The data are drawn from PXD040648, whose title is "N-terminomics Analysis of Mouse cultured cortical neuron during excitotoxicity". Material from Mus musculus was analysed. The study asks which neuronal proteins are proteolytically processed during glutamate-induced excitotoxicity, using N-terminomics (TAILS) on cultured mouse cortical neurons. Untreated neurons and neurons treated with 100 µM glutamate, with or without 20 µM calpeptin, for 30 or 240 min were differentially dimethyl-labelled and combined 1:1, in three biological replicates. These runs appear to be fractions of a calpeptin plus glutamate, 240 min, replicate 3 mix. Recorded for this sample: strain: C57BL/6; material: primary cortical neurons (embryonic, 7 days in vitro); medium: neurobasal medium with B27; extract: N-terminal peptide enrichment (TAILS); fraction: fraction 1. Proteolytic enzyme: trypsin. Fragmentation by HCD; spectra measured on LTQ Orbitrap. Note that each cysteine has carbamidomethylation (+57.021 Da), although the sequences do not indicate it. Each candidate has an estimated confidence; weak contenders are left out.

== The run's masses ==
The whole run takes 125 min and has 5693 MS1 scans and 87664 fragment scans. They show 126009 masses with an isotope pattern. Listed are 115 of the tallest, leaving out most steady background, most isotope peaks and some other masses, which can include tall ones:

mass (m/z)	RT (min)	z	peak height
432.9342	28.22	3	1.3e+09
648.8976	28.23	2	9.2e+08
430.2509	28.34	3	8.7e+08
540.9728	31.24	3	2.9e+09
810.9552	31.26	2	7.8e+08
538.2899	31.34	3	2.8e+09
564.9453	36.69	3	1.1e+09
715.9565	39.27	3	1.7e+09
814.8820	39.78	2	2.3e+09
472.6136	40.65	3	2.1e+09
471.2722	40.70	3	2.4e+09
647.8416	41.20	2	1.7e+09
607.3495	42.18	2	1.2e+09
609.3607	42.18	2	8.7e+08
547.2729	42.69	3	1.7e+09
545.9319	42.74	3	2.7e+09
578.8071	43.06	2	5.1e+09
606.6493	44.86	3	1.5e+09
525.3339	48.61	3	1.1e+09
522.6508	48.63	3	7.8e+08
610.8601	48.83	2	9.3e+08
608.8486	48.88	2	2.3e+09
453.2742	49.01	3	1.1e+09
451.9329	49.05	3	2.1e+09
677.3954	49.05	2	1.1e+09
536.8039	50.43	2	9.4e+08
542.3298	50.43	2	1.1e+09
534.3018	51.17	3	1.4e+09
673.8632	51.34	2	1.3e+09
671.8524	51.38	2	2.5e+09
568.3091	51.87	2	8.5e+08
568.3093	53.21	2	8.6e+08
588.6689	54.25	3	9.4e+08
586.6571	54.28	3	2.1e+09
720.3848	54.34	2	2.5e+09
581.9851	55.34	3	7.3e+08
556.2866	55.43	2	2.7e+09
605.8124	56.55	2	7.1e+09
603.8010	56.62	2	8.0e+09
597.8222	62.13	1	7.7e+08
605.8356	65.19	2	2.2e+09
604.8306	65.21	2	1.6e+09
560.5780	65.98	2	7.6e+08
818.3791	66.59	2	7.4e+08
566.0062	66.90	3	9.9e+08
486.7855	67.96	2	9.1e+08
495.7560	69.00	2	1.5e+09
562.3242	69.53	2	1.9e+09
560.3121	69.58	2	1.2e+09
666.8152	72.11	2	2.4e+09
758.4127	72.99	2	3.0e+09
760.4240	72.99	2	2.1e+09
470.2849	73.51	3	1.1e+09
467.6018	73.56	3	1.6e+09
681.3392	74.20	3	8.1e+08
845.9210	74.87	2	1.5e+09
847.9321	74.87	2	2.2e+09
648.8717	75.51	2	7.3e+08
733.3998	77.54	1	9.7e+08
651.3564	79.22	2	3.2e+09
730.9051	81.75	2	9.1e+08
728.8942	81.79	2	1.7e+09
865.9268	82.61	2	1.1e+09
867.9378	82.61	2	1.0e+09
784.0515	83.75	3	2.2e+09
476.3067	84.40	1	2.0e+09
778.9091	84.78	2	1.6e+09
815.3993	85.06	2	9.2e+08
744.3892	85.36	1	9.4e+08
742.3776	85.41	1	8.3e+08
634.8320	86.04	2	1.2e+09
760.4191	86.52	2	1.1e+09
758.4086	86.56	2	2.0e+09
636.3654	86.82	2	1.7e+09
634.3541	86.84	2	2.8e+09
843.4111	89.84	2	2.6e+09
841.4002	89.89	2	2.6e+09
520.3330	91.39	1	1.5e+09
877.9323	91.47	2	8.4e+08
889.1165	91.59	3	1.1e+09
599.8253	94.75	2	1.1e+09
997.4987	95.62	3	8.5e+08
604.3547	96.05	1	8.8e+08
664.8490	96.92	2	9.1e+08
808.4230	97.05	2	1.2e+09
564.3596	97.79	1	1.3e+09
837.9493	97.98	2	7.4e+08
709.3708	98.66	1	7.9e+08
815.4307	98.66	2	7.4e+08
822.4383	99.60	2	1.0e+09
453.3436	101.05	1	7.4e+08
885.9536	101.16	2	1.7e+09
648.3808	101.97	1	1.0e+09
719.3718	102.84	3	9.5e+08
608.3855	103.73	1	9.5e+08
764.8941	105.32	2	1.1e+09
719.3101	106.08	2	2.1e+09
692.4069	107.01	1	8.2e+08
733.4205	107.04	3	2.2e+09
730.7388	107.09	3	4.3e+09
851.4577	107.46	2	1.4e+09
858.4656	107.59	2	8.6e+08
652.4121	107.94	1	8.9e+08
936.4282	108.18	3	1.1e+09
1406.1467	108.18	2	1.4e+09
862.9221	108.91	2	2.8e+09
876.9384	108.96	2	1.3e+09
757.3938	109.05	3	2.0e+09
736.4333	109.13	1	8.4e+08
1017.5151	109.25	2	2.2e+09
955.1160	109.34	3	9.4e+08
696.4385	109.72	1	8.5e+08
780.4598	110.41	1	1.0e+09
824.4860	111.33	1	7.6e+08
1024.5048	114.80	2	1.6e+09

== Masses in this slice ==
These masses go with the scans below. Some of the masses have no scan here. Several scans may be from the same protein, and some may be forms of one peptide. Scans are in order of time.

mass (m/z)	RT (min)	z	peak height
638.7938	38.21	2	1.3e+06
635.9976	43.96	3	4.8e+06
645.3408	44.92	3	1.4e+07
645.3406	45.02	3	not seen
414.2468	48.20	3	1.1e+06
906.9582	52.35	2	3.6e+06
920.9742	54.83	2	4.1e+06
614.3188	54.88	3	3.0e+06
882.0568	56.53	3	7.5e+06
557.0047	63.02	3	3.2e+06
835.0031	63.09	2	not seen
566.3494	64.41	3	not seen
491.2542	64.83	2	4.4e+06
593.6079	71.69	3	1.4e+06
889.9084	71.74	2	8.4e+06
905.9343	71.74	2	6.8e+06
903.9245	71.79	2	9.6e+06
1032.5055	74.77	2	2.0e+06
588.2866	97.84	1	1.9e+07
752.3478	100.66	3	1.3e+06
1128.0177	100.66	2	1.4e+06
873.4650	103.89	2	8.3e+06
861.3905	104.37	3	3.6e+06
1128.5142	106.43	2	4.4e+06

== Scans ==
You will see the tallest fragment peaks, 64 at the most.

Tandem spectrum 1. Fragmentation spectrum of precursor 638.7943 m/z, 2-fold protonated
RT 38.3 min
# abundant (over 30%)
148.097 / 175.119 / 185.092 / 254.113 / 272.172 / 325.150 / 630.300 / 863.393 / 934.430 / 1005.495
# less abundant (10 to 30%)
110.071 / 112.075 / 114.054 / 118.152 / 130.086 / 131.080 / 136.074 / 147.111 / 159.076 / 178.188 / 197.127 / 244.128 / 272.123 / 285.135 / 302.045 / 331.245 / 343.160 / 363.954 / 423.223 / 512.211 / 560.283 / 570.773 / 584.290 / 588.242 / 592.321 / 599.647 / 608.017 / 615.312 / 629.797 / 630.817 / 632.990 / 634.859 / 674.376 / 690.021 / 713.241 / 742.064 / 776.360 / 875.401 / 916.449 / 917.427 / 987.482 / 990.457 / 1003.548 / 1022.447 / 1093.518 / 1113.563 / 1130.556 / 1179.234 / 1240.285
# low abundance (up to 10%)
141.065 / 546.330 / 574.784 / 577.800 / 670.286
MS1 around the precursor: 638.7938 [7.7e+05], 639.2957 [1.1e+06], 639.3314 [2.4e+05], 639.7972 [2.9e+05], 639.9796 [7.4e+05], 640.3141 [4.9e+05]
Proposed sequence: (ac)-AASAASSEHFEK [0.99]
Labelled peaks:
| m/z | ion |
|---|---|
| 110.071 | immonium H |
| 114.054 | b1 |
| 130.086 | y1-NH3 |
| 147.111 | y1 |
| 185.092 | b2 |
| 244.128 | a3 |
| 254.113 | b3-H2O |
| 272.123 | b3 |
| 325.150 | b4-H2O |
| 343.160 | b4 |
| 423.223 | y3 |
| 560.283 | y4 |
| 629.797 | precursor-H2O^2 |
| 776.360 | y6 |
| 863.393 | y7 |
| 934.430 | y8 |

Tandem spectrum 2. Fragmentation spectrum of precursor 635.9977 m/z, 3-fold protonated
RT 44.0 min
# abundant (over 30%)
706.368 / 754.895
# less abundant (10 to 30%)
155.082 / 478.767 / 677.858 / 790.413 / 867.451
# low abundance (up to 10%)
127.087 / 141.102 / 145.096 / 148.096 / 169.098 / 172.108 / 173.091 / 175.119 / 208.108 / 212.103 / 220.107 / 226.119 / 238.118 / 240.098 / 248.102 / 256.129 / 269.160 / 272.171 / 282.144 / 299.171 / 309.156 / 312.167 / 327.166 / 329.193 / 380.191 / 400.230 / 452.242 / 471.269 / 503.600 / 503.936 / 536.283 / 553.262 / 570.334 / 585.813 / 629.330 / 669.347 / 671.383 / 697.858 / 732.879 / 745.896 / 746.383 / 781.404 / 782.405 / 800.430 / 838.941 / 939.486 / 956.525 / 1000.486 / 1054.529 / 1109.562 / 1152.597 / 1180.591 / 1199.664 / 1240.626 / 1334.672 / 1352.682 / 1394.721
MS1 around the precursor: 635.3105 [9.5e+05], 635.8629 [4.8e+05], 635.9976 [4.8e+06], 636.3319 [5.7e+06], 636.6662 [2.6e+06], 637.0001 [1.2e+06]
Proposed sequence: ATGPAPGPSVDRETVAAPGR [0.99]
Labelled peaks:
| m/z | ion |
|---|---|
| 141.102 | internal PA-CO |
| 145.096 | a2 |
| 155.082 | b2-H2O |
| 169.098 | internal PA |
| 173.091 | b2 |
| 175.119 | y1 |
| 212.103 | b3-H2O |
| 226.119 | internal GPA |
| 238.118 | internal TGP-H2O |
| 256.129 | internal TGP |
| 299.171 | a4 |
| 309.156 | b4-H2O |
| 312.167 | y3-NH3 |
| 327.166 | b4 |
| 329.193 | y3 |
| 380.191 | b5-H2O |
| 400.230 | y4 |
| 471.269 | y5 |
| 478.767 | y9^2 |
| 536.283 | y10^2 |
| 553.262 | internal PGPSVD |
| 570.334 | y6 |
| 585.813 | y11^2 |
| 629.330 | y12^2 |
| 669.347 | y13-NH3^2 |
| 671.383 | y7 |
| 677.858 | y13^2 |
| 697.858 | y14-NH3^2 |
| 706.368 | y14^2 |
| 745.896 | y15-H2O^2 |
| 746.383 | y15-NH3^2 |
| 754.895 | y15^2 |
| 781.404 | y16-H2O^2 |
| 790.413 | y16^2 |
| 800.430 | y8 |
| 838.941 | y17^2 |
| 867.451 | y18^2 |
| 956.525 | y9 |
| 1054.529 | y10-NH3 |
| 1240.626 | y12-NH3 |

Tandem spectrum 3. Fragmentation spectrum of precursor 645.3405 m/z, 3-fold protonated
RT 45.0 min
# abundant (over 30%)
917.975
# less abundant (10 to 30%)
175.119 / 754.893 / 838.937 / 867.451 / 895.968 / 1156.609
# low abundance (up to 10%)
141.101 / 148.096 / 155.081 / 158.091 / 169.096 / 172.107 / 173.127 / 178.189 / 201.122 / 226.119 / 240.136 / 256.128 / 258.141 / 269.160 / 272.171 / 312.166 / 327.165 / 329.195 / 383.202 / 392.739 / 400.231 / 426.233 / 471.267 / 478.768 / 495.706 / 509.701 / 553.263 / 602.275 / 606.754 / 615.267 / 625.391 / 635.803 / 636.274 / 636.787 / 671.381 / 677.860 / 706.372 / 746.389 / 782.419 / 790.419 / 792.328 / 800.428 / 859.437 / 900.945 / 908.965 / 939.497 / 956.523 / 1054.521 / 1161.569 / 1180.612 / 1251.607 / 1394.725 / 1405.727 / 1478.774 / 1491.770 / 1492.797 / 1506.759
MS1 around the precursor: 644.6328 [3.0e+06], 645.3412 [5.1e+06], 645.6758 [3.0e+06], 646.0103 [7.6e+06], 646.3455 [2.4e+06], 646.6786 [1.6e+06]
Relative to scan 2, the neutral mass is about 28.03 Da heavier. Recurring here: scan 2's y9, y9^2, y13^2, y14^2, y15^2, y16^2, y17^2 and y18^2. Moved by the same mass: that scan's b2 to 201.122.
Proposed sequence: (me2)-ATGPAPGPSVDRETVAAPGR [0.90]
Labelled peaks:
| m/z | ion |
|---|---|
| 141.101 | internal PA-CO |
| 155.081 | internal GP |
| 158.091 | y1-NH3 |
| 169.096 | internal PA |
| 173.127 | a2 |
| 175.119 | y1 |
| 201.122 | b2 |
| 226.119 | internal GPA |
| 240.136 | b3-H2O |
| 256.128 | internal TGP |
| 258.141 | b3 |
| 312.166 | y3-NH3 |
| 327.165 | internal TGPA |
| 329.195 | y3 |
| 383.202 | y4-NH3 |
| 400.231 | y4 |
| 426.233 | b5 |
| 471.267 | y5 |
| 478.768 | y9^2 |
| 553.263 | internal PGPSVD |
| 671.381 | y7 |
| 677.860 | y13^2 |
| 706.372 | y14^2 |
| 746.389 | b9-H2O |
| 754.893 | y15^2 |
| 782.419 | y8-H2O |
| 790.419 | y16^2 |
| 800.428 | y8 |
| 838.937 | y17^2 |
| 867.451 | y18^2 |
| 908.965 | y19-H2O^2 |
| 917.975 | y19^2 |
| 939.497 | y9-NH3 |
| 956.523 | y9 |
| 1054.521 | y10-NH3 |
| 1394.725 | y14-NH3 |
| 1491.770 | y15-NH3 |

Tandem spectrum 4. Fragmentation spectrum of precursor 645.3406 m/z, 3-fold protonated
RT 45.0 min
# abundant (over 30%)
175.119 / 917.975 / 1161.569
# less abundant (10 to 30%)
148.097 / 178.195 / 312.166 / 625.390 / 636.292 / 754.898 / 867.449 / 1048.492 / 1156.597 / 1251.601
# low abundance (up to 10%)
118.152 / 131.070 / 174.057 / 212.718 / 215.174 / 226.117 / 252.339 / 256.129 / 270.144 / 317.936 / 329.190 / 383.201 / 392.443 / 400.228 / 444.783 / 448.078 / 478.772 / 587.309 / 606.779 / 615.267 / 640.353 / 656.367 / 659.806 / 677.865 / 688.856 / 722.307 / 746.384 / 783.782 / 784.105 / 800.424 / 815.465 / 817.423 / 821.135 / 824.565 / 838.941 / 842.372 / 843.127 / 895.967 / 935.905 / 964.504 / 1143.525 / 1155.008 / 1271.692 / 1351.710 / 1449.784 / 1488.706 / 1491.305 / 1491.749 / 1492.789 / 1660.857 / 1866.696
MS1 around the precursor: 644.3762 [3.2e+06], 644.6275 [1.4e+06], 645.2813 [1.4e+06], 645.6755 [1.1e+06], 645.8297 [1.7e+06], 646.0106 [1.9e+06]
Same precursor as scan 3 and at about the same time. Recurring here: that scan's y4, y8, y9^2, y13^2, y15^2, y17^2, y18^2 and y19^2.
Proposed sequence: (me2)-ATGPAPGPSVDRETVAAPGR [0.90]
Labelled peaks:
| m/z | ion |
|---|---|
| 175.119 | y1 |
| 226.117 | internal GPA |
| 256.129 | internal TGP |
| 312.166 | y3-NH3 |
| 329.190 | y3 |
| 383.201 | y4-NH3 |
| 400.228 | y4 |
| 478.772 | y9^2 |
| 677.865 | y13^2 |
| 746.384 | b9-H2O |
| 754.898 | y15^2 |
| 800.424 | y8 |
| 838.941 | y17^2 |
| 867.449 | y18^2 |
| 917.975 | y19^2 |
| 1491.749 | y15-NH3 |

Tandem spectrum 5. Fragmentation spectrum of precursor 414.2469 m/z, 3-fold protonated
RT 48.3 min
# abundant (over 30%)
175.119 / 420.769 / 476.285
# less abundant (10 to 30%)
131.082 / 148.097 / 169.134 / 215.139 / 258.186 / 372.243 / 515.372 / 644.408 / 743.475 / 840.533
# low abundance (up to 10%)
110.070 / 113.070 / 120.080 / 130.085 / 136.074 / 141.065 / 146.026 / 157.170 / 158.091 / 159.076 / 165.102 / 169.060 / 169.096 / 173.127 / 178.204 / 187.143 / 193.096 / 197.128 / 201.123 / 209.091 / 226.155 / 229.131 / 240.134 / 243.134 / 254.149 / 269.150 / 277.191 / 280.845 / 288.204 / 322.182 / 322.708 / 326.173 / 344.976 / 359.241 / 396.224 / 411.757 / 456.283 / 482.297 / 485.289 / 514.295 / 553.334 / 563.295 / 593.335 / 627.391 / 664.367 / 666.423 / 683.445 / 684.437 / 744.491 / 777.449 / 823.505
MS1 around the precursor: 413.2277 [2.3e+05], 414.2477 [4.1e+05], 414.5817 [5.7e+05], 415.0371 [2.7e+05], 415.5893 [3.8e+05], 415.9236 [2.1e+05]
Proposed sequence: GTLEPVEK(me2)ALR [0.90]
Labelled peaks:
| m/z | ion |
|---|---|
| 131.082 | a2 |
| 141.065 | b2-H2O |
| 158.091 | y1-NH3 |
| 159.076 | b2 |
| 169.134 | internal PV-CO |
| 175.119 | y1 |
| 187.143 | internal TL-CO |
| 197.128 | internal PV |
| 215.139 | internal TL |
| 243.134 | internal LE |
| 254.149 | b3-H2O |
| 258.186 | y4^2 |
| 288.204 | y2 |
| 322.708 | y5^2 |
| 326.173 | internal EPV |
| 359.241 | y3 |
| 372.243 | y6^2 |
| 411.757 | y7-H2O^2 |
| 420.769 | y7^2 |
| 456.283 | internal VEK(me2)A |
| 476.285 | y8-H2O^2 |
| 482.297 | internal PVEK(me2) |
| 485.289 | y8^2 |
| 515.372 | y4 |
| 553.334 | internal PVEK(me2)A |
| 627.391 | y5-NH3 |
| 644.408 | y5 |
| 666.423 | internal PVEK(me2)AL |
| 743.475 | y6 |
| 823.505 | y7-NH3 |
| 840.533 | y7 |

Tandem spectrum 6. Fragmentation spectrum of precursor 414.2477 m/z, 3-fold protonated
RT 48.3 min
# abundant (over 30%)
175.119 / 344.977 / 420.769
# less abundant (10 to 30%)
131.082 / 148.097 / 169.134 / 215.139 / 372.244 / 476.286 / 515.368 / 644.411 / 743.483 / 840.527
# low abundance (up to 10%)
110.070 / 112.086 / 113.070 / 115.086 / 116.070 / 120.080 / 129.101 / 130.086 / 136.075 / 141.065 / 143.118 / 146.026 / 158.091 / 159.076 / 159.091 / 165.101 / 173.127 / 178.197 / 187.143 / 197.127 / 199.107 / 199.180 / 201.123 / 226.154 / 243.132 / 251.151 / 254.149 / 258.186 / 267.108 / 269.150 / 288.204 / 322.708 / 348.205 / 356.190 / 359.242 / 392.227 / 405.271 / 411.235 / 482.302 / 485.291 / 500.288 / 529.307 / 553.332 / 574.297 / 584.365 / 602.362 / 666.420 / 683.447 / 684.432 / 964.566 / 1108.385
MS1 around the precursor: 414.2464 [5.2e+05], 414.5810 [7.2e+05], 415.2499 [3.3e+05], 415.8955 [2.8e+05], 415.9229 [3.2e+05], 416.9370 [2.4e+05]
Same precursor as scan 5 and at about the same time. Shared peaks include scan 5's y4^2, y5, y5^2, y6, y6^2, y7, y7^2 and y8^2.
Proposed sequence: GTLEPVEK(me2)ALR [0.90]
Labelled peaks:
| m/z | ion |
|---|---|
| 112.086 | immonium R-NH3 |
| 131.082 | a2 |
| 141.065 | b2-H2O |
| 158.091 | y1-NH3 |
| 159.076 | b2 |
| 169.134 | internal PV-CO |
| 175.119 | y1 |
| 187.143 | internal TL-CO |
| 197.127 | internal PV |
| 215.139 | internal TL |
| 243.132 | internal LE |
| 254.149 | b3-H2O |
| 258.186 | y4^2 |
| 288.204 | y2 |
| 322.708 | y5^2 |
| 359.242 | y3 |
| 372.244 | y6^2 |
| 420.769 | y7^2 |
| 476.286 | y8-H2O^2 |
| 482.302 | internal PVEK(me2) |
| 485.291 | y8^2 |
| 515.368 | y4 |
| 553.332 | internal PVEK(me2)A |
| 644.411 | y5 |
| 666.420 | internal PVEK(me2)AL |
| 743.483 | y6 |
| 840.527 | y7 |

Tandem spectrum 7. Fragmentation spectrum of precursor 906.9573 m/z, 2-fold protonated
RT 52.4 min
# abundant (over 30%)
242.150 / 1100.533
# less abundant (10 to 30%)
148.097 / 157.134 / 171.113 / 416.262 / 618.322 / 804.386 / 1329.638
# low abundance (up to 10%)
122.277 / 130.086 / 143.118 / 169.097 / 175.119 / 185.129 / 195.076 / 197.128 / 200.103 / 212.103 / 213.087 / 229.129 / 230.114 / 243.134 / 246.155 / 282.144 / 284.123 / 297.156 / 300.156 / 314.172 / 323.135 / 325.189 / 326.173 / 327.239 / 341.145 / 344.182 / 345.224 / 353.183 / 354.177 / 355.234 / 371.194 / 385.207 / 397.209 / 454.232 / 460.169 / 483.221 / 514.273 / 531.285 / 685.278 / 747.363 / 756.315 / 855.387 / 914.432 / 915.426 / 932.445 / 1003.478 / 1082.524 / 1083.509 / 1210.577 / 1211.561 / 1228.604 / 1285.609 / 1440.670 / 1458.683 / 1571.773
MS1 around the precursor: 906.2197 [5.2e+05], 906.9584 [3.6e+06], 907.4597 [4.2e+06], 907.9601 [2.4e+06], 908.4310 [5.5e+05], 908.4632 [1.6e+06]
Proposed sequence: AVAIETQPAQGESDAVAR [0.99]
Labelled peaks:
| m/z | ion |
|---|---|
| 143.118 | a2 |
| 157.134 | internal AI-CO |
| 169.097 | internal PA |
| 171.113 | b2 |
| 175.119 | y1 |
| 185.129 | internal AI |
| 200.103 | internal AQ |
| 212.103 | internal TQ-H2O |
| 229.129 | y2-NH3 |
| 230.114 | internal TQ |
| 242.150 | b3 |
| 243.134 | internal IE |
| 246.155 | y2 |
| 297.156 | internal QPA |
| 314.172 | internal AIE |
| 326.173 | internal IET-H2O |
| 327.239 | a4 |
| 344.182 | internal IET |
| 345.224 | y3 |
| 354.177 | internal PAQG |
| 355.234 | b4 |
| 416.262 | y4 |
| 483.221 | internal PAQGE |
| 531.285 | y5 |
| 618.322 | y6 |
| 747.363 | y7 |
| 804.386 | y8 |
| 914.432 | y9-H2O |
| 932.445 | y9 |
| 1003.478 | y10 |
| 1082.524 | y11-H2O |
| 1083.509 | y11-NH3 |
| 1100.533 | y11 |
| 1210.577 | y12-H2O |
| 1211.561 | y12-NH3 |
| 1329.638 | y13 |
| 1440.670 | y14-H2O |
| 1458.683 | y14 |
| 1571.773 | y15 |

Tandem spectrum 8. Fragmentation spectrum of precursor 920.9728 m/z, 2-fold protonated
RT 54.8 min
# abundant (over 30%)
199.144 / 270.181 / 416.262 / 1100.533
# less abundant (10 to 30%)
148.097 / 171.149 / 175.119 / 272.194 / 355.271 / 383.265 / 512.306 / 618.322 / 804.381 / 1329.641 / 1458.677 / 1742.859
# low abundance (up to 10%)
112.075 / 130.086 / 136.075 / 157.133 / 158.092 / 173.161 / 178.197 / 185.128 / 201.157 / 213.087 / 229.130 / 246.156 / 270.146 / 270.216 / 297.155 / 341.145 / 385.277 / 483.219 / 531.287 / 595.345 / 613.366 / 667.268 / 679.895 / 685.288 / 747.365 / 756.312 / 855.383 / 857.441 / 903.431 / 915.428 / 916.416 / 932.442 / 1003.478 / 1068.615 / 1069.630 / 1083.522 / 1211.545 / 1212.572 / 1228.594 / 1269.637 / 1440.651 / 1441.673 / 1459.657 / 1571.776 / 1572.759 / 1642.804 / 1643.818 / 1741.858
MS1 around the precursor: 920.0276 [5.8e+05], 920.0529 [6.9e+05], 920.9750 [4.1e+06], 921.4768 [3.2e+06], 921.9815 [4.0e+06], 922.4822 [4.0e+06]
Relative to scan 7, this peptide measures about 28.03 Da heavier. The peaks in common include scan 7's y7, y8, y9, y10, y11, y13, y14 and y15. Moved by the same mass: scan 7's b2 to 199.144, b3 to 270.181, b4 to 383.265.
Proposed sequence: (me2)-AVAIETQPAQGESDAVAR [0.90]
Labelled peaks:
| m/z | ion |
|---|---|
| 157.133 | internal AI-CO |
| 158.092 | y1-NH3 |
| 171.149 | a2 |
| 175.119 | y1 |
| 185.128 | internal AI |
| 199.144 | b2 |
| 229.130 | y2-NH3 |
| 246.156 | y2 |
| 270.181 | b3 |
| 297.155 | internal QPA |
| 355.271 | a4 |
| 383.265 | b4 |
| 416.262 | y4 |
| 483.219 | internal PAQGE |
| 512.306 | b5 |
| 531.287 | y5 |
| 595.345 | b6-H2O |
| 618.322 | y6 |
| 747.365 | y7 |
| 804.381 | y8 |
| 932.442 | y9 |
| 1003.478 | y10 |
| 1100.533 | y11 |
| 1228.594 | y12 |
| 1329.641 | y13 |
| 1458.677 | y14 |
| 1571.776 | y15 |
| 1642.804 | y16 |
| 1643.818 | y16 isotope |
| 1741.858 | y17 |
| 1742.859 | y17 isotope |

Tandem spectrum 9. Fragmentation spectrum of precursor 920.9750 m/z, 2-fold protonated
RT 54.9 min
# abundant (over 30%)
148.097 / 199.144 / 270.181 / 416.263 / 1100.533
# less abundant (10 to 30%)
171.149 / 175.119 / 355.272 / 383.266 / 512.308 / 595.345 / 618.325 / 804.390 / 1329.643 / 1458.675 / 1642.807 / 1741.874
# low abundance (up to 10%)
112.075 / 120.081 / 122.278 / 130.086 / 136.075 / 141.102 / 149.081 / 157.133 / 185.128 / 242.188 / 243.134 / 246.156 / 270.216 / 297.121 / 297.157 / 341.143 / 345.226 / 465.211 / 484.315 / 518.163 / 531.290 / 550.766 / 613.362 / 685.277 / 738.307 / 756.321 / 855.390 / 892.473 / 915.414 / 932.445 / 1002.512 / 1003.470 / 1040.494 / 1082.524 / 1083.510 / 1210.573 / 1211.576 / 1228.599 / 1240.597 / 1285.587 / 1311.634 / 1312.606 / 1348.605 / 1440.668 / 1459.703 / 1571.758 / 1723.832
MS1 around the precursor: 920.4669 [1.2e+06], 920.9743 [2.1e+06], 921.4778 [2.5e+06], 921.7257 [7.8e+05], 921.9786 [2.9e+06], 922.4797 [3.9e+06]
Same precursor as scan 8 and at about the same time. Recurring here: that scan's y9, y11, y12, y13, y14, y15, y16 and y17.
Proposed sequence: (me2)-AVAIETQPAQGESDAVAR [0.90]
Labelled peaks:
| m/z | ion |
|---|---|
| 157.133 | internal AI-CO |
| 171.149 | a2 |
| 175.119 | y1 |
| 185.128 | internal AI |
| 199.144 | b2 |
| 242.188 | a3 |
| 243.134 | internal IE |
| 246.156 | y2 |
| 270.181 | b3 |
| 297.157 | internal QPA |
| 345.226 | y3 |
| 355.272 | a4 |
| 383.266 | b4 |
| 416.263 | y4 |
| 484.315 | a5 |
| 512.308 | b5 |
| 531.290 | y5 |
| 550.766 | y11^2 |
| 595.345 | b6-H2O |
| 613.362 | b6 |
| 618.325 | y6 |
| 804.390 | y8 |
| 892.473 | b9-NH3 |
| 915.414 | y9-NH3 |
| 932.445 | y9 |
| 1082.524 | y11-H2O |
| 1083.510 | y11-NH3 |
| 1100.533 | y11 |
| 1210.573 | y12-H2O |
| 1211.576 | y12-NH3 |
| 1228.599 | y12 |
| 1311.634 | y13-H2O |
| 1312.606 | y13-NH3 |
| 1329.643 | y13 |
| 1440.668 | y14-H2O |
| 1458.675 | y14 |
| 1571.758 | y15 |
| 1642.807 | y16 |
| 1741.874 | y17 |

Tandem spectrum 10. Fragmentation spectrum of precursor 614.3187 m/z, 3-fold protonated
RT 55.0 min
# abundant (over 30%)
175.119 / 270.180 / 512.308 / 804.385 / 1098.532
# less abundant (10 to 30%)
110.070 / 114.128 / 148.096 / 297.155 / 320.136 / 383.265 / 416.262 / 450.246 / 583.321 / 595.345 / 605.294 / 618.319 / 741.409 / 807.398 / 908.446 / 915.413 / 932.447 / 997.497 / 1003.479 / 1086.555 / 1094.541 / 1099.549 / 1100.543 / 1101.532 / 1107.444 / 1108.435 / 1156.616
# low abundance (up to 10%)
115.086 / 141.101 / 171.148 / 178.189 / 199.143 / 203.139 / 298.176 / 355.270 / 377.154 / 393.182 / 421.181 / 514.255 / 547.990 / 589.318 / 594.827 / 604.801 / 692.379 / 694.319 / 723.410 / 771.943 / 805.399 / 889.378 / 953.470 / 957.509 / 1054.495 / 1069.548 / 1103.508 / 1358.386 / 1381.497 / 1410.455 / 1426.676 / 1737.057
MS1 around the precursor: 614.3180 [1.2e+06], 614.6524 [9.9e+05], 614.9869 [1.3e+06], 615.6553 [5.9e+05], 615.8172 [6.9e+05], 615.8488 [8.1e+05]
Same neutral mass as scan 9, at another charge and at about the same time. The peaks in common include scan 9's b4, b5, y1, y4, y6, y8, y9 and y11.
Proposed sequence: (me2)-AVAIETQPAQGESDAVAR [0.90]
Labelled peaks:
| m/z | ion |
|---|---|
| 171.148 | a2 |
| 175.119 | y1 |
| 199.143 | b2 |
| 270.180 | b3 |
| 297.155 | internal QPA |
| 355.270 | a4 |
| 383.265 | b4 |
| 416.262 | y4 |
| 512.308 | b5 |
| 514.255 | y5-NH3 |
| 595.345 | b6-H2O |
| 618.319 | y6 |
| 723.410 | b7-H2O |
| 741.409 | b7 |
| 804.385 | y8 |
| 915.413 | y9-NH3 |
| 932.447 | y9 |
| 1003.479 | y10 |
| 1100.543 | y11 |

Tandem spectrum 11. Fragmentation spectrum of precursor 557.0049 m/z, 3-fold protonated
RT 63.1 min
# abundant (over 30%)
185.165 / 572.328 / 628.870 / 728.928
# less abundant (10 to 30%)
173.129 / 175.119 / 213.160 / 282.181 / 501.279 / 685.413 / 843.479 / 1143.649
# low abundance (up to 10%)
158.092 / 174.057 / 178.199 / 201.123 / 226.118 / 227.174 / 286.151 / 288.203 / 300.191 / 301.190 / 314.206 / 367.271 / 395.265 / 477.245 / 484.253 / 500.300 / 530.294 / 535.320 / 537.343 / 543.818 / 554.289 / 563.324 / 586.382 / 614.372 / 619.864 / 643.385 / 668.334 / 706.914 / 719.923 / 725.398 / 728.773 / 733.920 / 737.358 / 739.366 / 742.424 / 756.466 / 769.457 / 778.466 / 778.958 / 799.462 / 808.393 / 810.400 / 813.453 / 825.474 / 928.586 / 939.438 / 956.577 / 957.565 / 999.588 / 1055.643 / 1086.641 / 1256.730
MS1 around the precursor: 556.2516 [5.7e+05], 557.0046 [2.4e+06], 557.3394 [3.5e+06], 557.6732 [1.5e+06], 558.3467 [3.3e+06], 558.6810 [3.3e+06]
Proposed sequence: LVSLIGSK(me2)TQIPTQR [0.90]
Labelled peaks:
| m/z | ion |
|---|---|
| 158.092 | y1-NH3 |
| 173.129 | internal SL-CO |
| 175.119 | y1 |
| 185.165 | a2 |
| 201.123 | internal SL |
| 213.160 | b2 |
| 227.174 | internal LI |
| 282.181 | b3-H2O |
| 286.151 | y2-NH3 |
| 300.191 | b3 |
| 301.190 | internal GSK(me2) |
| 314.206 | internal SLI |
| 395.265 | b4-H2O |
| 484.253 | y4-NH3 |
| 500.300 | y8^2 |
| 501.279 | y4 |
| 543.818 | y9^2 |
| 563.324 | y10-H2O^2 |
| 572.328 | y10^2 |
| 614.372 | y5 |
| 619.864 | y11-H2O^2 |
| 628.870 | y11^2 |
| 685.413 | y12^2 |
| 719.923 | y13-H2O^2 |
| 725.398 | y6-NH3 |
| 728.928 | y13^2 |
| 742.424 | y6 |
| 769.457 | y14-H2O^2 |
| 778.466 | y14^2 |
| 843.479 | y7 |
| 999.588 | y8 |
| 1055.643 | b10 |
| 1086.641 | y9 |
| 1143.649 | y10 |
| 1256.730 | y11 |

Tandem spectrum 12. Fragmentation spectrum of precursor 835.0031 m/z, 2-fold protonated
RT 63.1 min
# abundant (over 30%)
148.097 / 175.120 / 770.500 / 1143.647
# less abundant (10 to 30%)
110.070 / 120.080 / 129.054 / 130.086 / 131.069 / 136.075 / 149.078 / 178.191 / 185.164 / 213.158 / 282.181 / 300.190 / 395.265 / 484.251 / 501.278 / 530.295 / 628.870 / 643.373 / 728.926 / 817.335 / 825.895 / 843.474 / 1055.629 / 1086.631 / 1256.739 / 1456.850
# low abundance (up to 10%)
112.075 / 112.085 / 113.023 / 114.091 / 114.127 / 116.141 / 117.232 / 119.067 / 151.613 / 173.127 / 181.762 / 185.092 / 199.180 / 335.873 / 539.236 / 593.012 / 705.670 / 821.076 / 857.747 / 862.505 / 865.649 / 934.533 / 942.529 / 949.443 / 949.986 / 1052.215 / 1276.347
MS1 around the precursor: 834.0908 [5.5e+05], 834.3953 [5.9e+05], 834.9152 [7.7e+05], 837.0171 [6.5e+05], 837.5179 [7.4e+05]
Same neutral mass as scan 11, at another charge and at about the same time. The peaks in common include that scan's y1, y4, y7, y9, y10, y11, y11^2 and y13^2.
Proposed sequence: LVSLIGSK(me2)TQIPTQR [0.85]
Labelled peaks:
| m/z | ion |
|---|---|
| 112.085 | immonium R-NH3 |
| 175.120 | y1 |
| 185.164 | a2 |
| 213.158 | b2 |
| 282.181 | b3-H2O |
| 300.190 | b3 |
| 395.265 | b4-H2O |
| 484.251 | y4-NH3 |
| 501.278 | y4 |
| 628.870 | y11^2 |
| 728.926 | y13^2 |
| 843.474 | y7 |
| 1055.629 | b10 |
| 1086.631 | y9 |
| 1143.647 | y10 |
| 1256.739 | y11 |
| 1456.850 | y13 |

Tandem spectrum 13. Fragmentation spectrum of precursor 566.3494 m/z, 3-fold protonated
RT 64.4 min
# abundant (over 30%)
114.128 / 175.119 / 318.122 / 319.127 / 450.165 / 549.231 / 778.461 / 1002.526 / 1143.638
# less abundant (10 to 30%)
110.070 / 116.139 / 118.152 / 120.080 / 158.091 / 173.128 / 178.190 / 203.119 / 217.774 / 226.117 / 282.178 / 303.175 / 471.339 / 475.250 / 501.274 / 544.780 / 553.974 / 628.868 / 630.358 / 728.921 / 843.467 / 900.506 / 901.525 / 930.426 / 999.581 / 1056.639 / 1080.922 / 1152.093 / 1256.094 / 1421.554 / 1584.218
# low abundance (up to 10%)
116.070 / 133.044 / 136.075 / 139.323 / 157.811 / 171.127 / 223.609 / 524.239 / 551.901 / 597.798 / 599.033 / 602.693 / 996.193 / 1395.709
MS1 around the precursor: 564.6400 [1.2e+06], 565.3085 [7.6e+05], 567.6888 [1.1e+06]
Relative to scan 11, this peptide measures about 28.03 Da heavier. Shared peaks include scan 11's y1, y4, y7, y8, y10, y11^2, y13^2 and y14^2.
Proposed sequence: (me2)-LVSLIGSK(me2)TQIPTQR [0.90]
Labelled peaks:
| m/z | ion |
|---|---|
| 114.128 | a1 |
| 158.091 | y1-NH3 |
| 175.119 | y1 |
| 303.175 | y2 |
| 501.274 | y4 |
| 628.868 | y11^2 |
| 728.921 | y13^2 |
| 778.461 | y14^2 |
| 843.467 | y7 |
| 999.581 | y8 |
| 1143.638 | y10 |

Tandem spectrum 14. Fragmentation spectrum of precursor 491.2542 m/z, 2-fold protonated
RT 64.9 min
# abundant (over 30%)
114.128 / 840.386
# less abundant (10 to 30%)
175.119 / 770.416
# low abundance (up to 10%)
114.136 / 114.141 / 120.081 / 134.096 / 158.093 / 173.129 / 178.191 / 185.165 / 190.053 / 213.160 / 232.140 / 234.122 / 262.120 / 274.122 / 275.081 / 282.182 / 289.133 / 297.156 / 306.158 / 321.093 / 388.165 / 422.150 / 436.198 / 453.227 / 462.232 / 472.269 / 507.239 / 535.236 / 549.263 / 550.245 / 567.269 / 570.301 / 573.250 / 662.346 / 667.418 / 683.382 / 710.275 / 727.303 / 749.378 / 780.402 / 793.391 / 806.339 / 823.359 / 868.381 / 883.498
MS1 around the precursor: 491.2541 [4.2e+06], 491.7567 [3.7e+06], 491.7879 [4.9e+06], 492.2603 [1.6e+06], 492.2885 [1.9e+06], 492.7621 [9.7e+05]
Proposed sequence: (me2)-LLCNFMR [0.90]
Labelled peaks:
| m/z | ion |
|---|---|
| 114.128 | a1 |
| 120.081 | immonium F |
| 158.093 | y1-NH3 |
| 175.119 | y1 |
| 234.122 | internal NF-CO |
| 262.120 | internal NF |
| 274.122 | internal LC |
| 275.081 | internal CN |
| 289.133 | y2-NH3 |
| 306.158 | y2 |
| 388.165 | internal LCN |
| 422.150 | internal CNF |
| 436.198 | y3-NH3 |
| 453.227 | y3 |
| 535.236 | internal LCNF |
| 549.263 | y4-H2O |
| 550.245 | y4-NH3 |
| 567.269 | y4 |
| 710.275 | y5-NH3 |
| 727.303 | y5 |
| 823.359 | y6-NH3 |
| 840.386 | y6 |

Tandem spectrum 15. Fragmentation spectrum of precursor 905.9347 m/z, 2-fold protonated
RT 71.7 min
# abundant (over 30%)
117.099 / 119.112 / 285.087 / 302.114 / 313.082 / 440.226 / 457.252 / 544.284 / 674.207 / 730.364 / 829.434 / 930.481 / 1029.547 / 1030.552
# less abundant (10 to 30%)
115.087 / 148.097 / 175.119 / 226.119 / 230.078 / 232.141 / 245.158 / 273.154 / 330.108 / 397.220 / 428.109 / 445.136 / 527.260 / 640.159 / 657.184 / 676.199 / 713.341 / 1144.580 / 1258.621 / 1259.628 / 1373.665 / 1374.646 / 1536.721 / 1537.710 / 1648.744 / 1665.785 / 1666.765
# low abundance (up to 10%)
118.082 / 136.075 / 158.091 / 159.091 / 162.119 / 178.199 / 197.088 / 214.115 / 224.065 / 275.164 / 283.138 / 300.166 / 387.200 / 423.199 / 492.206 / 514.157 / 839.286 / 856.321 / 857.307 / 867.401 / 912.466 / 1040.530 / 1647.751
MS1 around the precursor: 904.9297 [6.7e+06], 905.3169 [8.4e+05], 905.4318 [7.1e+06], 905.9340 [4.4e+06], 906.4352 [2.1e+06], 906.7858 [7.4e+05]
Proposed sequence: (me2+4)-NQYDNDVTVWSPQGR [0.90]
Labelled peaks:
| m/z | ion |
|---|---|
| 119.112 | a1 |
| 136.075 | immonium Y |
| 158.091 | y1-NH3 |
| 159.091 | immonium W |
| 175.119 | y1 |
| 226.119 | internal PQ |
| 230.078 | internal DN |
| 232.141 | y2 |
| 275.164 | b2 |
| 283.138 | internal PQG |
| 387.200 | internal TVW |
| 440.226 | y4-NH3 |
| 457.252 | y4 |
| 527.260 | y5-NH3 |
| 544.284 | y5 |
| 713.341 | y6-NH3 |
| 730.364 | y6 |
| 829.434 | y7 |
| 912.466 | y8-H2O |
| 930.481 | y8 |
| 1029.547 | y9 |
| 1030.552 | y9 isotope |
| 1144.580 | y10 |
| 1258.621 | y11 |
| 1259.628 | y11 isotope |
| 1536.721 | y13 |
| 1647.751 | y14-NH3 |
| 1648.744 | y14-NH3 isotope |

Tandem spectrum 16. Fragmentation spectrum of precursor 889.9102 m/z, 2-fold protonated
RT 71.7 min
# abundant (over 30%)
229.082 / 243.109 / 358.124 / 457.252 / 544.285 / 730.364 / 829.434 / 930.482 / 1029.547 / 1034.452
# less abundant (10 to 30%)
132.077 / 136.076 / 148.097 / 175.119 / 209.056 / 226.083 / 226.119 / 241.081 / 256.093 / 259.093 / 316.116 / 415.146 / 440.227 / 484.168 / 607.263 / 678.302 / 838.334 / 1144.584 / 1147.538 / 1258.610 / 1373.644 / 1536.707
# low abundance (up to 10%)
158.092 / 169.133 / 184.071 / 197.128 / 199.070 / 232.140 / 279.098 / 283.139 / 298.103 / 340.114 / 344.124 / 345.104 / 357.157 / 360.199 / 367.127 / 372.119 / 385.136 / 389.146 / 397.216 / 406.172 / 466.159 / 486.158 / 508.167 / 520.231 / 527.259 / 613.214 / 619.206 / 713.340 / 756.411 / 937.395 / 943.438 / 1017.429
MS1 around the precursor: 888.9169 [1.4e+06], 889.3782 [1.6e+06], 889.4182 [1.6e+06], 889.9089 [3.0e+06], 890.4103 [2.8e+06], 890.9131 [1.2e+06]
Compared with scan 15, this peptide measures about 32.05 Da lighter. The peaks in common include that scan's y5, y6, y7, y8, y9, y10, y11 and y13. Moved by the same mass: scan 15's b2 to 243.109.
Proposed sequence: NQYDNDVTVWSPQGR [0.99]
Labelled peaks:
| m/z | ion |
|---|---|
| 136.076 | immonium Y |
| 158.092 | y1-NH3 |
| 175.119 | y1 |
| 226.083 | b2-NH3 |
| 226.119 | internal PQ |
| 232.140 | y2 |
| 243.109 | b2 |
| 279.098 | internal YD |
| 283.139 | internal PQG |
| 345.104 | internal DND |
| 360.199 | y3 |
| 389.146 | b3-NH3 |
| 406.172 | b3 |
| 440.227 | y4-NH3 |
| 457.252 | y4 |
| 508.167 | internal YDND |
| 527.259 | y5-NH3 |
| 544.285 | y5 |
| 713.340 | y6-NH3 |
| 730.364 | y6 |
| 829.434 | y7 |
| 930.482 | y8 |
| 1029.547 | y9 |
| 1144.584 | y10 |
| 1258.610 | y11 |
| 1373.644 | y12 |
| 1536.707 | y13 |

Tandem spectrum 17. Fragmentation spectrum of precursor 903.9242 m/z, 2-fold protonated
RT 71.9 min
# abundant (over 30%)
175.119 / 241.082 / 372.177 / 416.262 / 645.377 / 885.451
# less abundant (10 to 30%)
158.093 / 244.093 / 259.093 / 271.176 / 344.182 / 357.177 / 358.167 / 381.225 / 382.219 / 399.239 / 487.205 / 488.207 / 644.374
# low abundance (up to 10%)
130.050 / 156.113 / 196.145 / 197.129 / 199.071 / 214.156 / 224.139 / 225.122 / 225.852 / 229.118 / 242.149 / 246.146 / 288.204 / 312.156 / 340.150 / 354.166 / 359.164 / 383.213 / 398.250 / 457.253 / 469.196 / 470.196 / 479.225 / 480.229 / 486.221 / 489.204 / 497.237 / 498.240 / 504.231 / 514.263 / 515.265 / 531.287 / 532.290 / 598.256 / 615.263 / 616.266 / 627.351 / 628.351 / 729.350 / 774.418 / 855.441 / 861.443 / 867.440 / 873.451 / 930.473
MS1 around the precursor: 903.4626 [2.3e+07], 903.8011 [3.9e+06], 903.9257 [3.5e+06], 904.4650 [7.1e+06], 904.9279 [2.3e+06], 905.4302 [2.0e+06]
Proposed sequence: unknown

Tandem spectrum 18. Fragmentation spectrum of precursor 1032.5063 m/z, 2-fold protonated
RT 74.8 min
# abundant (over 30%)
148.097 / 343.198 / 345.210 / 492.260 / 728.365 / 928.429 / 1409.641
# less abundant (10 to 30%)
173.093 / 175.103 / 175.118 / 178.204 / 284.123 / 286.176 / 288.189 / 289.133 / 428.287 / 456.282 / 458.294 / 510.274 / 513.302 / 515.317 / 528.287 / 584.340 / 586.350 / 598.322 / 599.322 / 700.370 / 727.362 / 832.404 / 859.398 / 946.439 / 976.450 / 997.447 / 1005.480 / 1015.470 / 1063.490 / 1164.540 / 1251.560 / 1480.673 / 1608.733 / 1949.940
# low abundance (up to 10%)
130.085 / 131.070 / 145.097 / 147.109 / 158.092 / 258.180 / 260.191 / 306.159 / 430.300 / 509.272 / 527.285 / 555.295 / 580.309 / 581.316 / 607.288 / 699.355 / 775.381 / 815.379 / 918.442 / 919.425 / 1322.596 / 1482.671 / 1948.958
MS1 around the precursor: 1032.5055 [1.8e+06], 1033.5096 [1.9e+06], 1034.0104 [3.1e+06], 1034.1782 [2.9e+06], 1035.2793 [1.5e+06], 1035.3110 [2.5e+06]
Proposed sequence: (me2)-SGLGLGAASASTSGSGPADSVMR [0.90]
Labelled peaks:
| m/z | ion |
|---|---|
| 145.097 | a2 |
| 158.092 | y1-NH3 |
| 173.093 | b2 |
| 175.118 | y1 |
| 258.180 | a3 |
| 284.123 | internal PAD |
| 286.176 | b3 |
| 289.133 | y2-NH3 |
| 306.159 | y2 |
| 343.198 | b4 |
| 428.287 | a5 |
| 456.282 | b5 |
| 492.260 | y4 |
| 513.302 | b6 |
| 584.340 | b7 |
| 607.288 | y5 |
| 775.381 | y7 |
| 815.379 | y8-NH3 |
| 832.404 | y8 |
| 919.425 | y9 |
| 976.450 | y10 |
| 1063.490 | y11 |
| 1164.540 | y12 |
| 1251.560 | y13 |
| 1322.596 | y14 |
| 1409.641 | y15 |
| 1480.673 | y16 |
| 1608.733 | y18 |
| 1948.958 | y22 |

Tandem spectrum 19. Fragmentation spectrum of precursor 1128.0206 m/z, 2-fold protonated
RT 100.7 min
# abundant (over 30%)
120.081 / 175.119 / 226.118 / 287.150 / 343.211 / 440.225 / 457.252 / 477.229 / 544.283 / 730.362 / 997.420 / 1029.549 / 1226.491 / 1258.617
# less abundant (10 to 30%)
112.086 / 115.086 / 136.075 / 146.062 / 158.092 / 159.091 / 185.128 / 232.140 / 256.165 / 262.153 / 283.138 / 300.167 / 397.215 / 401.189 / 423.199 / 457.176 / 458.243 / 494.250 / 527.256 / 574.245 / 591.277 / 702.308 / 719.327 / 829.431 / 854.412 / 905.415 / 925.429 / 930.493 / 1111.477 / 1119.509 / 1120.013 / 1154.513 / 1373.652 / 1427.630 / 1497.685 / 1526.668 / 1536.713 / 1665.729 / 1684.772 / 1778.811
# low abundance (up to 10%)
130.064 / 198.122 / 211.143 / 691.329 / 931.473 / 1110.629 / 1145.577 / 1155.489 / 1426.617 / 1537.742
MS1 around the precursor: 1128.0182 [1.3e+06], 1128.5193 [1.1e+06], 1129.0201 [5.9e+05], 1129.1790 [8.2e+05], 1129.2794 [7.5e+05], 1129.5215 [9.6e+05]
Compared with scan 16, the neutral mass is about 476.22 Da heavier. Shared peaks include scan 16's y4, y5, y6, y7, y9, y11, y12 and y13. Shifted by that mass: scan 16's b2 to 719.327 (b5 here).
Proposed sequence: (ac)-MFRNQYDNDVTVWSPQGR [0.99]
Labelled peaks:
| m/z | ion |
|---|---|
| 112.086 | immonium R-NH3 |
| 120.081 | immonium F |
| 136.075 | immonium Y |
| 146.062 | a1 |
| 158.092 | y1-NH3 |
| 159.091 | immonium W |
| 175.119 | y1 |
| 198.122 | internal PQ-CO |
| 226.118 | internal PQ |
| 232.140 | y2 |
| 283.138 | internal PQG |
| 440.225 | y4-NH3 |
| 457.252 | y4 |
| 477.229 | b3 |
| 527.256 | y5-NH3 |
| 544.283 | y5 |
| 574.245 | b4-NH3 |
| 591.277 | b4 |
| 702.308 | b5-NH3 |
| 719.327 | b5 |
| 730.362 | y6 |
| 829.431 | y7 |
| 997.420 | b7 |
| 1029.549 | y9 |
| 1111.477 | b8 |
| 1119.509 | precursor-NH3^2 |
| 1120.013 | precursor-NH3^2 isotope |
| 1226.491 | b9 |
| 1258.617 | y11 |
| 1373.652 | y12 |
| 1426.617 | b11 |
| 1427.630 | b11 isotope |
| 1536.713 | y13 |
| 1778.811 | y15 |

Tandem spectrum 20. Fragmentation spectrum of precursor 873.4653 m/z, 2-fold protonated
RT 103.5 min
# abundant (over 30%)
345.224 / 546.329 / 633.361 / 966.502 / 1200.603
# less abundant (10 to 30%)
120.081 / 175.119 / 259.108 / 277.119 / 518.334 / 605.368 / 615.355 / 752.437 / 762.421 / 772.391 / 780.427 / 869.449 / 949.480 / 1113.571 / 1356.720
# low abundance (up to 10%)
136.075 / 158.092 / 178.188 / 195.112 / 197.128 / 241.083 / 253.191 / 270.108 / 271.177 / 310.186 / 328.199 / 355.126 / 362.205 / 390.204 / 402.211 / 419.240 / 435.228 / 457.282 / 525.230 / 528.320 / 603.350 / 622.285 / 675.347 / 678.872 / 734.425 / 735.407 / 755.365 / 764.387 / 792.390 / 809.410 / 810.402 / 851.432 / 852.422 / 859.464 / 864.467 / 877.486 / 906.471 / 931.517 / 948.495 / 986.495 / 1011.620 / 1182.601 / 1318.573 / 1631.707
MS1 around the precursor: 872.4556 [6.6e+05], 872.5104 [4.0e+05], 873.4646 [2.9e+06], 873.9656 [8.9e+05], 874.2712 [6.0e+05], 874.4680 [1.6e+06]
Proposed sequence: SFLK(but)SFPPPGSADGLR [0.85]
Labelled peaks:
| m/z | ion |
|---|---|
| 120.081 | immonium F |
| 158.092 | y1-NH3 |
| 175.119 | y1 |
| 195.112 | internal PP |
| 271.177 | y2-NH3 |
| 328.199 | y3-NH3 |
| 345.224 | y3 |
| 435.228 | y9^2 |
| 518.334 | a4 |
| 525.230 | internal PPGSAD |
| 528.320 | b4-H2O |
| 546.329 | b4 |
| 605.368 | a5 |
| 615.355 | b5-H2O |
| 633.361 | b5 |
| 675.347 | y7 |
| 752.437 | a6 |
| 755.365 | y8-NH3 |
| 762.421 | b6-H2O |
| 772.391 | y8 |
| 780.427 | b6 |
| 851.432 | y9-H2O |
| 852.422 | y9-NH3 |
| 864.467 | precursor-H2O^2 |
| 869.449 | y9 |
| 877.486 | b7 |
| 948.495 | y10-H2O |
| 949.480 | y10-NH3 |
| 966.502 | y10 |
| 1113.571 | y11 |
| 1182.601 | y12-H2O |
| 1200.603 | y12 |

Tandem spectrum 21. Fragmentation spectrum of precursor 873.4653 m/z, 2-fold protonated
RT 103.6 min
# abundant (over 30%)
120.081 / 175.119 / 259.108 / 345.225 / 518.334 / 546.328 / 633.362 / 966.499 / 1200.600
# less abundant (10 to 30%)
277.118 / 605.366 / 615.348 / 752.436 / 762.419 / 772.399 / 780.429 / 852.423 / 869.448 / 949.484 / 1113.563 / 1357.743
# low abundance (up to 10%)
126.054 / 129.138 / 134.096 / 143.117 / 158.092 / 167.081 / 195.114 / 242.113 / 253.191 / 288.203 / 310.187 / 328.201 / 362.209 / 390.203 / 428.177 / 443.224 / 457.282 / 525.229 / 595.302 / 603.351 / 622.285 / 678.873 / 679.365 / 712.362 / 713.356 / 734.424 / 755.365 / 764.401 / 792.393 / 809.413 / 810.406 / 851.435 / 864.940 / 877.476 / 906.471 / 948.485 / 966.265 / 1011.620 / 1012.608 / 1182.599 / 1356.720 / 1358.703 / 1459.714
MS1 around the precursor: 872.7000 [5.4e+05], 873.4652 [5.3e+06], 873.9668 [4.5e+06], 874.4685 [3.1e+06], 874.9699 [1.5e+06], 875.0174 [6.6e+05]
The same precursor as scan 20 and at about the same time. Shared peaks include that scan's b7, y1, y3, y8, y9, y10, y11 and y12.
Proposed sequence: SFLK(but)SFPPPGSADGLR [0.85]
Labelled peaks:
| m/z | ion |
|---|---|
| 120.081 | immonium F |
| 158.092 | y1-NH3 |
| 175.119 | y1 |
| 195.114 | internal PP |
| 242.113 | internal PGS |
| 288.203 | y2 |
| 328.201 | y3-NH3 |
| 345.225 | y3 |
| 428.177 | internal PGSAD |
| 443.224 | y4-NH3 |
| 518.334 | a4 |
| 525.229 | internal PPGSAD |
| 546.328 | b4 |
| 605.366 | a5 |
| 615.348 | b5-H2O |
| 633.362 | b5 |
| 752.436 | a6 |
| 755.365 | y8-NH3 |
| 762.419 | b6-H2O |
| 772.399 | y8 |
| 780.429 | b6 |
| 851.435 | y9-H2O |
| 852.423 | y9-NH3 |
| 869.448 | y9 |
| 877.476 | b7 |
| 948.485 | y10-H2O |
| 966.499 | y10 |
| 1113.563 | y11 |
| 1182.599 | y12-H2O |
| 1200.600 | y12 |

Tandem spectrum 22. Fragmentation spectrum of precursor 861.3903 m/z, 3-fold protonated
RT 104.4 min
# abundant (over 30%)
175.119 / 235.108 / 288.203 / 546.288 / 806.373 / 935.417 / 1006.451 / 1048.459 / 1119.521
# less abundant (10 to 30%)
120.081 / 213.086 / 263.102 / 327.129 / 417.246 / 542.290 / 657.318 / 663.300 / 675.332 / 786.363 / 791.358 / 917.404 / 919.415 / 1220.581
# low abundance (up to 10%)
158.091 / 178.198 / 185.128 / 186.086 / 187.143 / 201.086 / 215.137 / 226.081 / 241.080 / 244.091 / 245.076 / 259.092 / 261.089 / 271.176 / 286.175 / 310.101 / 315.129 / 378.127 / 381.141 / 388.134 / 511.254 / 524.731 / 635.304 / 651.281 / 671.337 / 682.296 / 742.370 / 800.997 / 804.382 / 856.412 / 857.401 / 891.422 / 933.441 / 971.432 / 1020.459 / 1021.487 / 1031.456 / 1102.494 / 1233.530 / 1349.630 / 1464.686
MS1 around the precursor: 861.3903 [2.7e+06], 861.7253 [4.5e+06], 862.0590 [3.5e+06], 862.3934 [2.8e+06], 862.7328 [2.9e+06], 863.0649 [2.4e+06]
Proposed sequence: DFDEK(me2)QQEANETLAEMEEELR [0.85]
Labelled peaks:
| m/z | ion |
|---|---|
| 120.081 | immonium F |
| 158.091 | y1-NH3 |
| 175.119 | y1 |
| 185.128 | internal LA |
| 186.086 | internal AN |
| 187.143 | internal TL-CO |
| 201.086 | internal EA |
| 215.137 | internal TL |
| 226.081 | internal NE-H2O |
| 235.108 | a2 |
| 241.080 | internal EE-H2O |
| 244.091 | internal NE |
| 245.076 | internal DE |
| 259.092 | internal EE |
| 261.089 | internal EM |
| 263.102 | b2 |
| 271.176 | y2-NH3 |
| 286.175 | internal EK(me2) |
| 288.203 | y2 |
| 315.129 | internal EAN |
| 378.127 | b3 |
| 388.134 | internal EEE |
| 417.246 | y3 |
| 524.731 | b8^2 |
| 542.290 | internal EK(me2)QQ |
| 546.288 | y4 |
| 635.304 | a5 |
| 657.318 | y5-H2O |
| 663.300 | b5 |
| 675.332 | y5 |
| 791.358 | b6 |
| 806.373 | y6 |
| 891.422 | a7 |
| 917.404 | y7-H2O |
| 919.415 | b7 |
| 935.417 | y7 |
| 1006.451 | y8 |
| 1020.459 | a8 |
| 1048.459 | b8 |
| 1220.581 | y10 |
| 1233.530 | b10 |
| 1349.630 | y11 |

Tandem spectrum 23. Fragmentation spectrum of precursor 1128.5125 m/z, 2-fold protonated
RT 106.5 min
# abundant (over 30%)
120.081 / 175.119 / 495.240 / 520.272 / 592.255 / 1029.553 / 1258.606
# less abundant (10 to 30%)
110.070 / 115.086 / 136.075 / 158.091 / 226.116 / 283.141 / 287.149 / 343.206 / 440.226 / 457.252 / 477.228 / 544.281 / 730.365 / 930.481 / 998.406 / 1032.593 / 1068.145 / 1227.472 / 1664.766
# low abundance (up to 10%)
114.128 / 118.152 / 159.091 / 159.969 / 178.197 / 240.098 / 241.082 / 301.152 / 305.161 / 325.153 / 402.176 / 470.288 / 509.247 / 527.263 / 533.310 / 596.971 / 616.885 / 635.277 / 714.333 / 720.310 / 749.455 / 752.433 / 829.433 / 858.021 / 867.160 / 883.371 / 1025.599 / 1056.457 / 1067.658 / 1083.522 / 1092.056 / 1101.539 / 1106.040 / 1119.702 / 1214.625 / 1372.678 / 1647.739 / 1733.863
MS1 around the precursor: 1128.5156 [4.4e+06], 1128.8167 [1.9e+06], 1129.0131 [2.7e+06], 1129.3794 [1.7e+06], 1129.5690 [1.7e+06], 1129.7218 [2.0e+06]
Against scan 19, this peptide measures about 0.98 Da heavier. Shared peaks include scan 19's y1, y4, y5, y6, y7, y9 and y11. Moved by the same mass: that scan's b4 to 592.255, b7 to 998.406, b9 to 1227.472.
Proposed sequence: (carb)-MFRNQYDNDVTVWSPQGR [0.80]
Labelled peaks:
| m/z | ion |
|---|---|
| 120.081 | immonium F |
| 136.075 | immonium Y |
| 158.091 | y1-NH3 |
| 159.091 | immonium W |
| 175.119 | y1 |
| 283.141 | internal PQG |
| 440.226 | y4-NH3 |
| 457.252 | y4 |
| 527.263 | y5-NH3 |
| 544.281 | y5 |
| 592.255 | b4 |
| 730.365 | y6 |
| 829.433 | y7 |
| 883.371 | b6 |
| 930.481 | y8 |
| 998.406 | b7 |
| 1029.553 | y9 |
| 1227.472 | b9 |
| 1258.606 | y11 |
| 1647.739 | y14-NH3 |
| 1664.766 | y14 |

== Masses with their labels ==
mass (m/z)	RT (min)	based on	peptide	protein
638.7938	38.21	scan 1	(ac)-AASAASSEHFEK	Vti1b
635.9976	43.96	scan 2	ATGPAPGPSVDRETVAAPGR	Map6
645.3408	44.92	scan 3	(me2)-ATGPAPGPSVDRETVAAPGR	Map6
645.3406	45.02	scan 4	(me2)-ATGPAPGPSVDRETVAAPGR	Map6
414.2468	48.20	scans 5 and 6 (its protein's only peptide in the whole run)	GTLEPVEK(me2)ALR	Hspa2 (or a close relative) (rests on one peptide)
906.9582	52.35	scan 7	AVAIETQPAQGESDAVAR	Map6
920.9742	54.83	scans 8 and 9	(me2)-AVAIETQPAQGESDAVAR	Map6
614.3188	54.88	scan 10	(me2)-AVAIETQPAQGESDAVAR	Map6
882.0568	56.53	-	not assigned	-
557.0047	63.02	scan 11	LVSLIGSK(me2)TQIPTQR	Psma1
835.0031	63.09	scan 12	LVSLIGSK(me2)TQIPTQR	Psma1
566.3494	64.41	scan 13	(me2)-LVSLIGSK(me2)TQIPTQR	Psma1
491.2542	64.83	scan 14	(me2)-LLCNFMR	Psma1
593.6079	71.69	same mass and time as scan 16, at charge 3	NQYDNDVTVWSPQGR	Psma1
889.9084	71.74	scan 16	NQYDNDVTVWSPQGR	Psma1
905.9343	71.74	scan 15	(me2+4)-NQYDNDVTVWSPQGR	Psma1
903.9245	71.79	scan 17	not assigned	-
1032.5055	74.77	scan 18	(me2)-SGLGLGAASASTSGSGPADSVMR	Map6
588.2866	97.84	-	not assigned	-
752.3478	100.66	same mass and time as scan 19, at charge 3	(ac)-MFRNQYDNDVTVWSPQGR	Psma1
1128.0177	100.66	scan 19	(ac)-MFRNQYDNDVTVWSPQGR	Psma1
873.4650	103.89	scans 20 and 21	SFLK(but)SFPPPGSADGLR	Clns1a
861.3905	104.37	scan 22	DFDEK(me2)QQEANETLAEMEEELR	Vti1b
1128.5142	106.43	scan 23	(carb)-MFRNQYDNDVTVWSPQGR (uncertain)	Psma1, if the peptide is right

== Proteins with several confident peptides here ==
- Scans 1 and 22: 2 peptides of Vesicle transport through interaction with t-SNAREs homolog 1B (Vti1b, Q91XH6). These scans cover residues 2-13 and 47-67 of its 232 residues.
- Scans 2, 3, 4, 7, 8, 9, 10 and 18: 3 peptides of Microtubule-associated protein 6 (Map6, Q7TSJ2). These scans cover residues 60-120 of its 906 residues.
- Scans 11, 12, 13, 14, 15, 16 and 19: 4 peptides of Proteasome subunit alpha type-1 (Psma1, Q9R1P4). These scans cover residues 1-18, 83-89 and 108-122 of its 263 residues. Scan 23 may belong here too.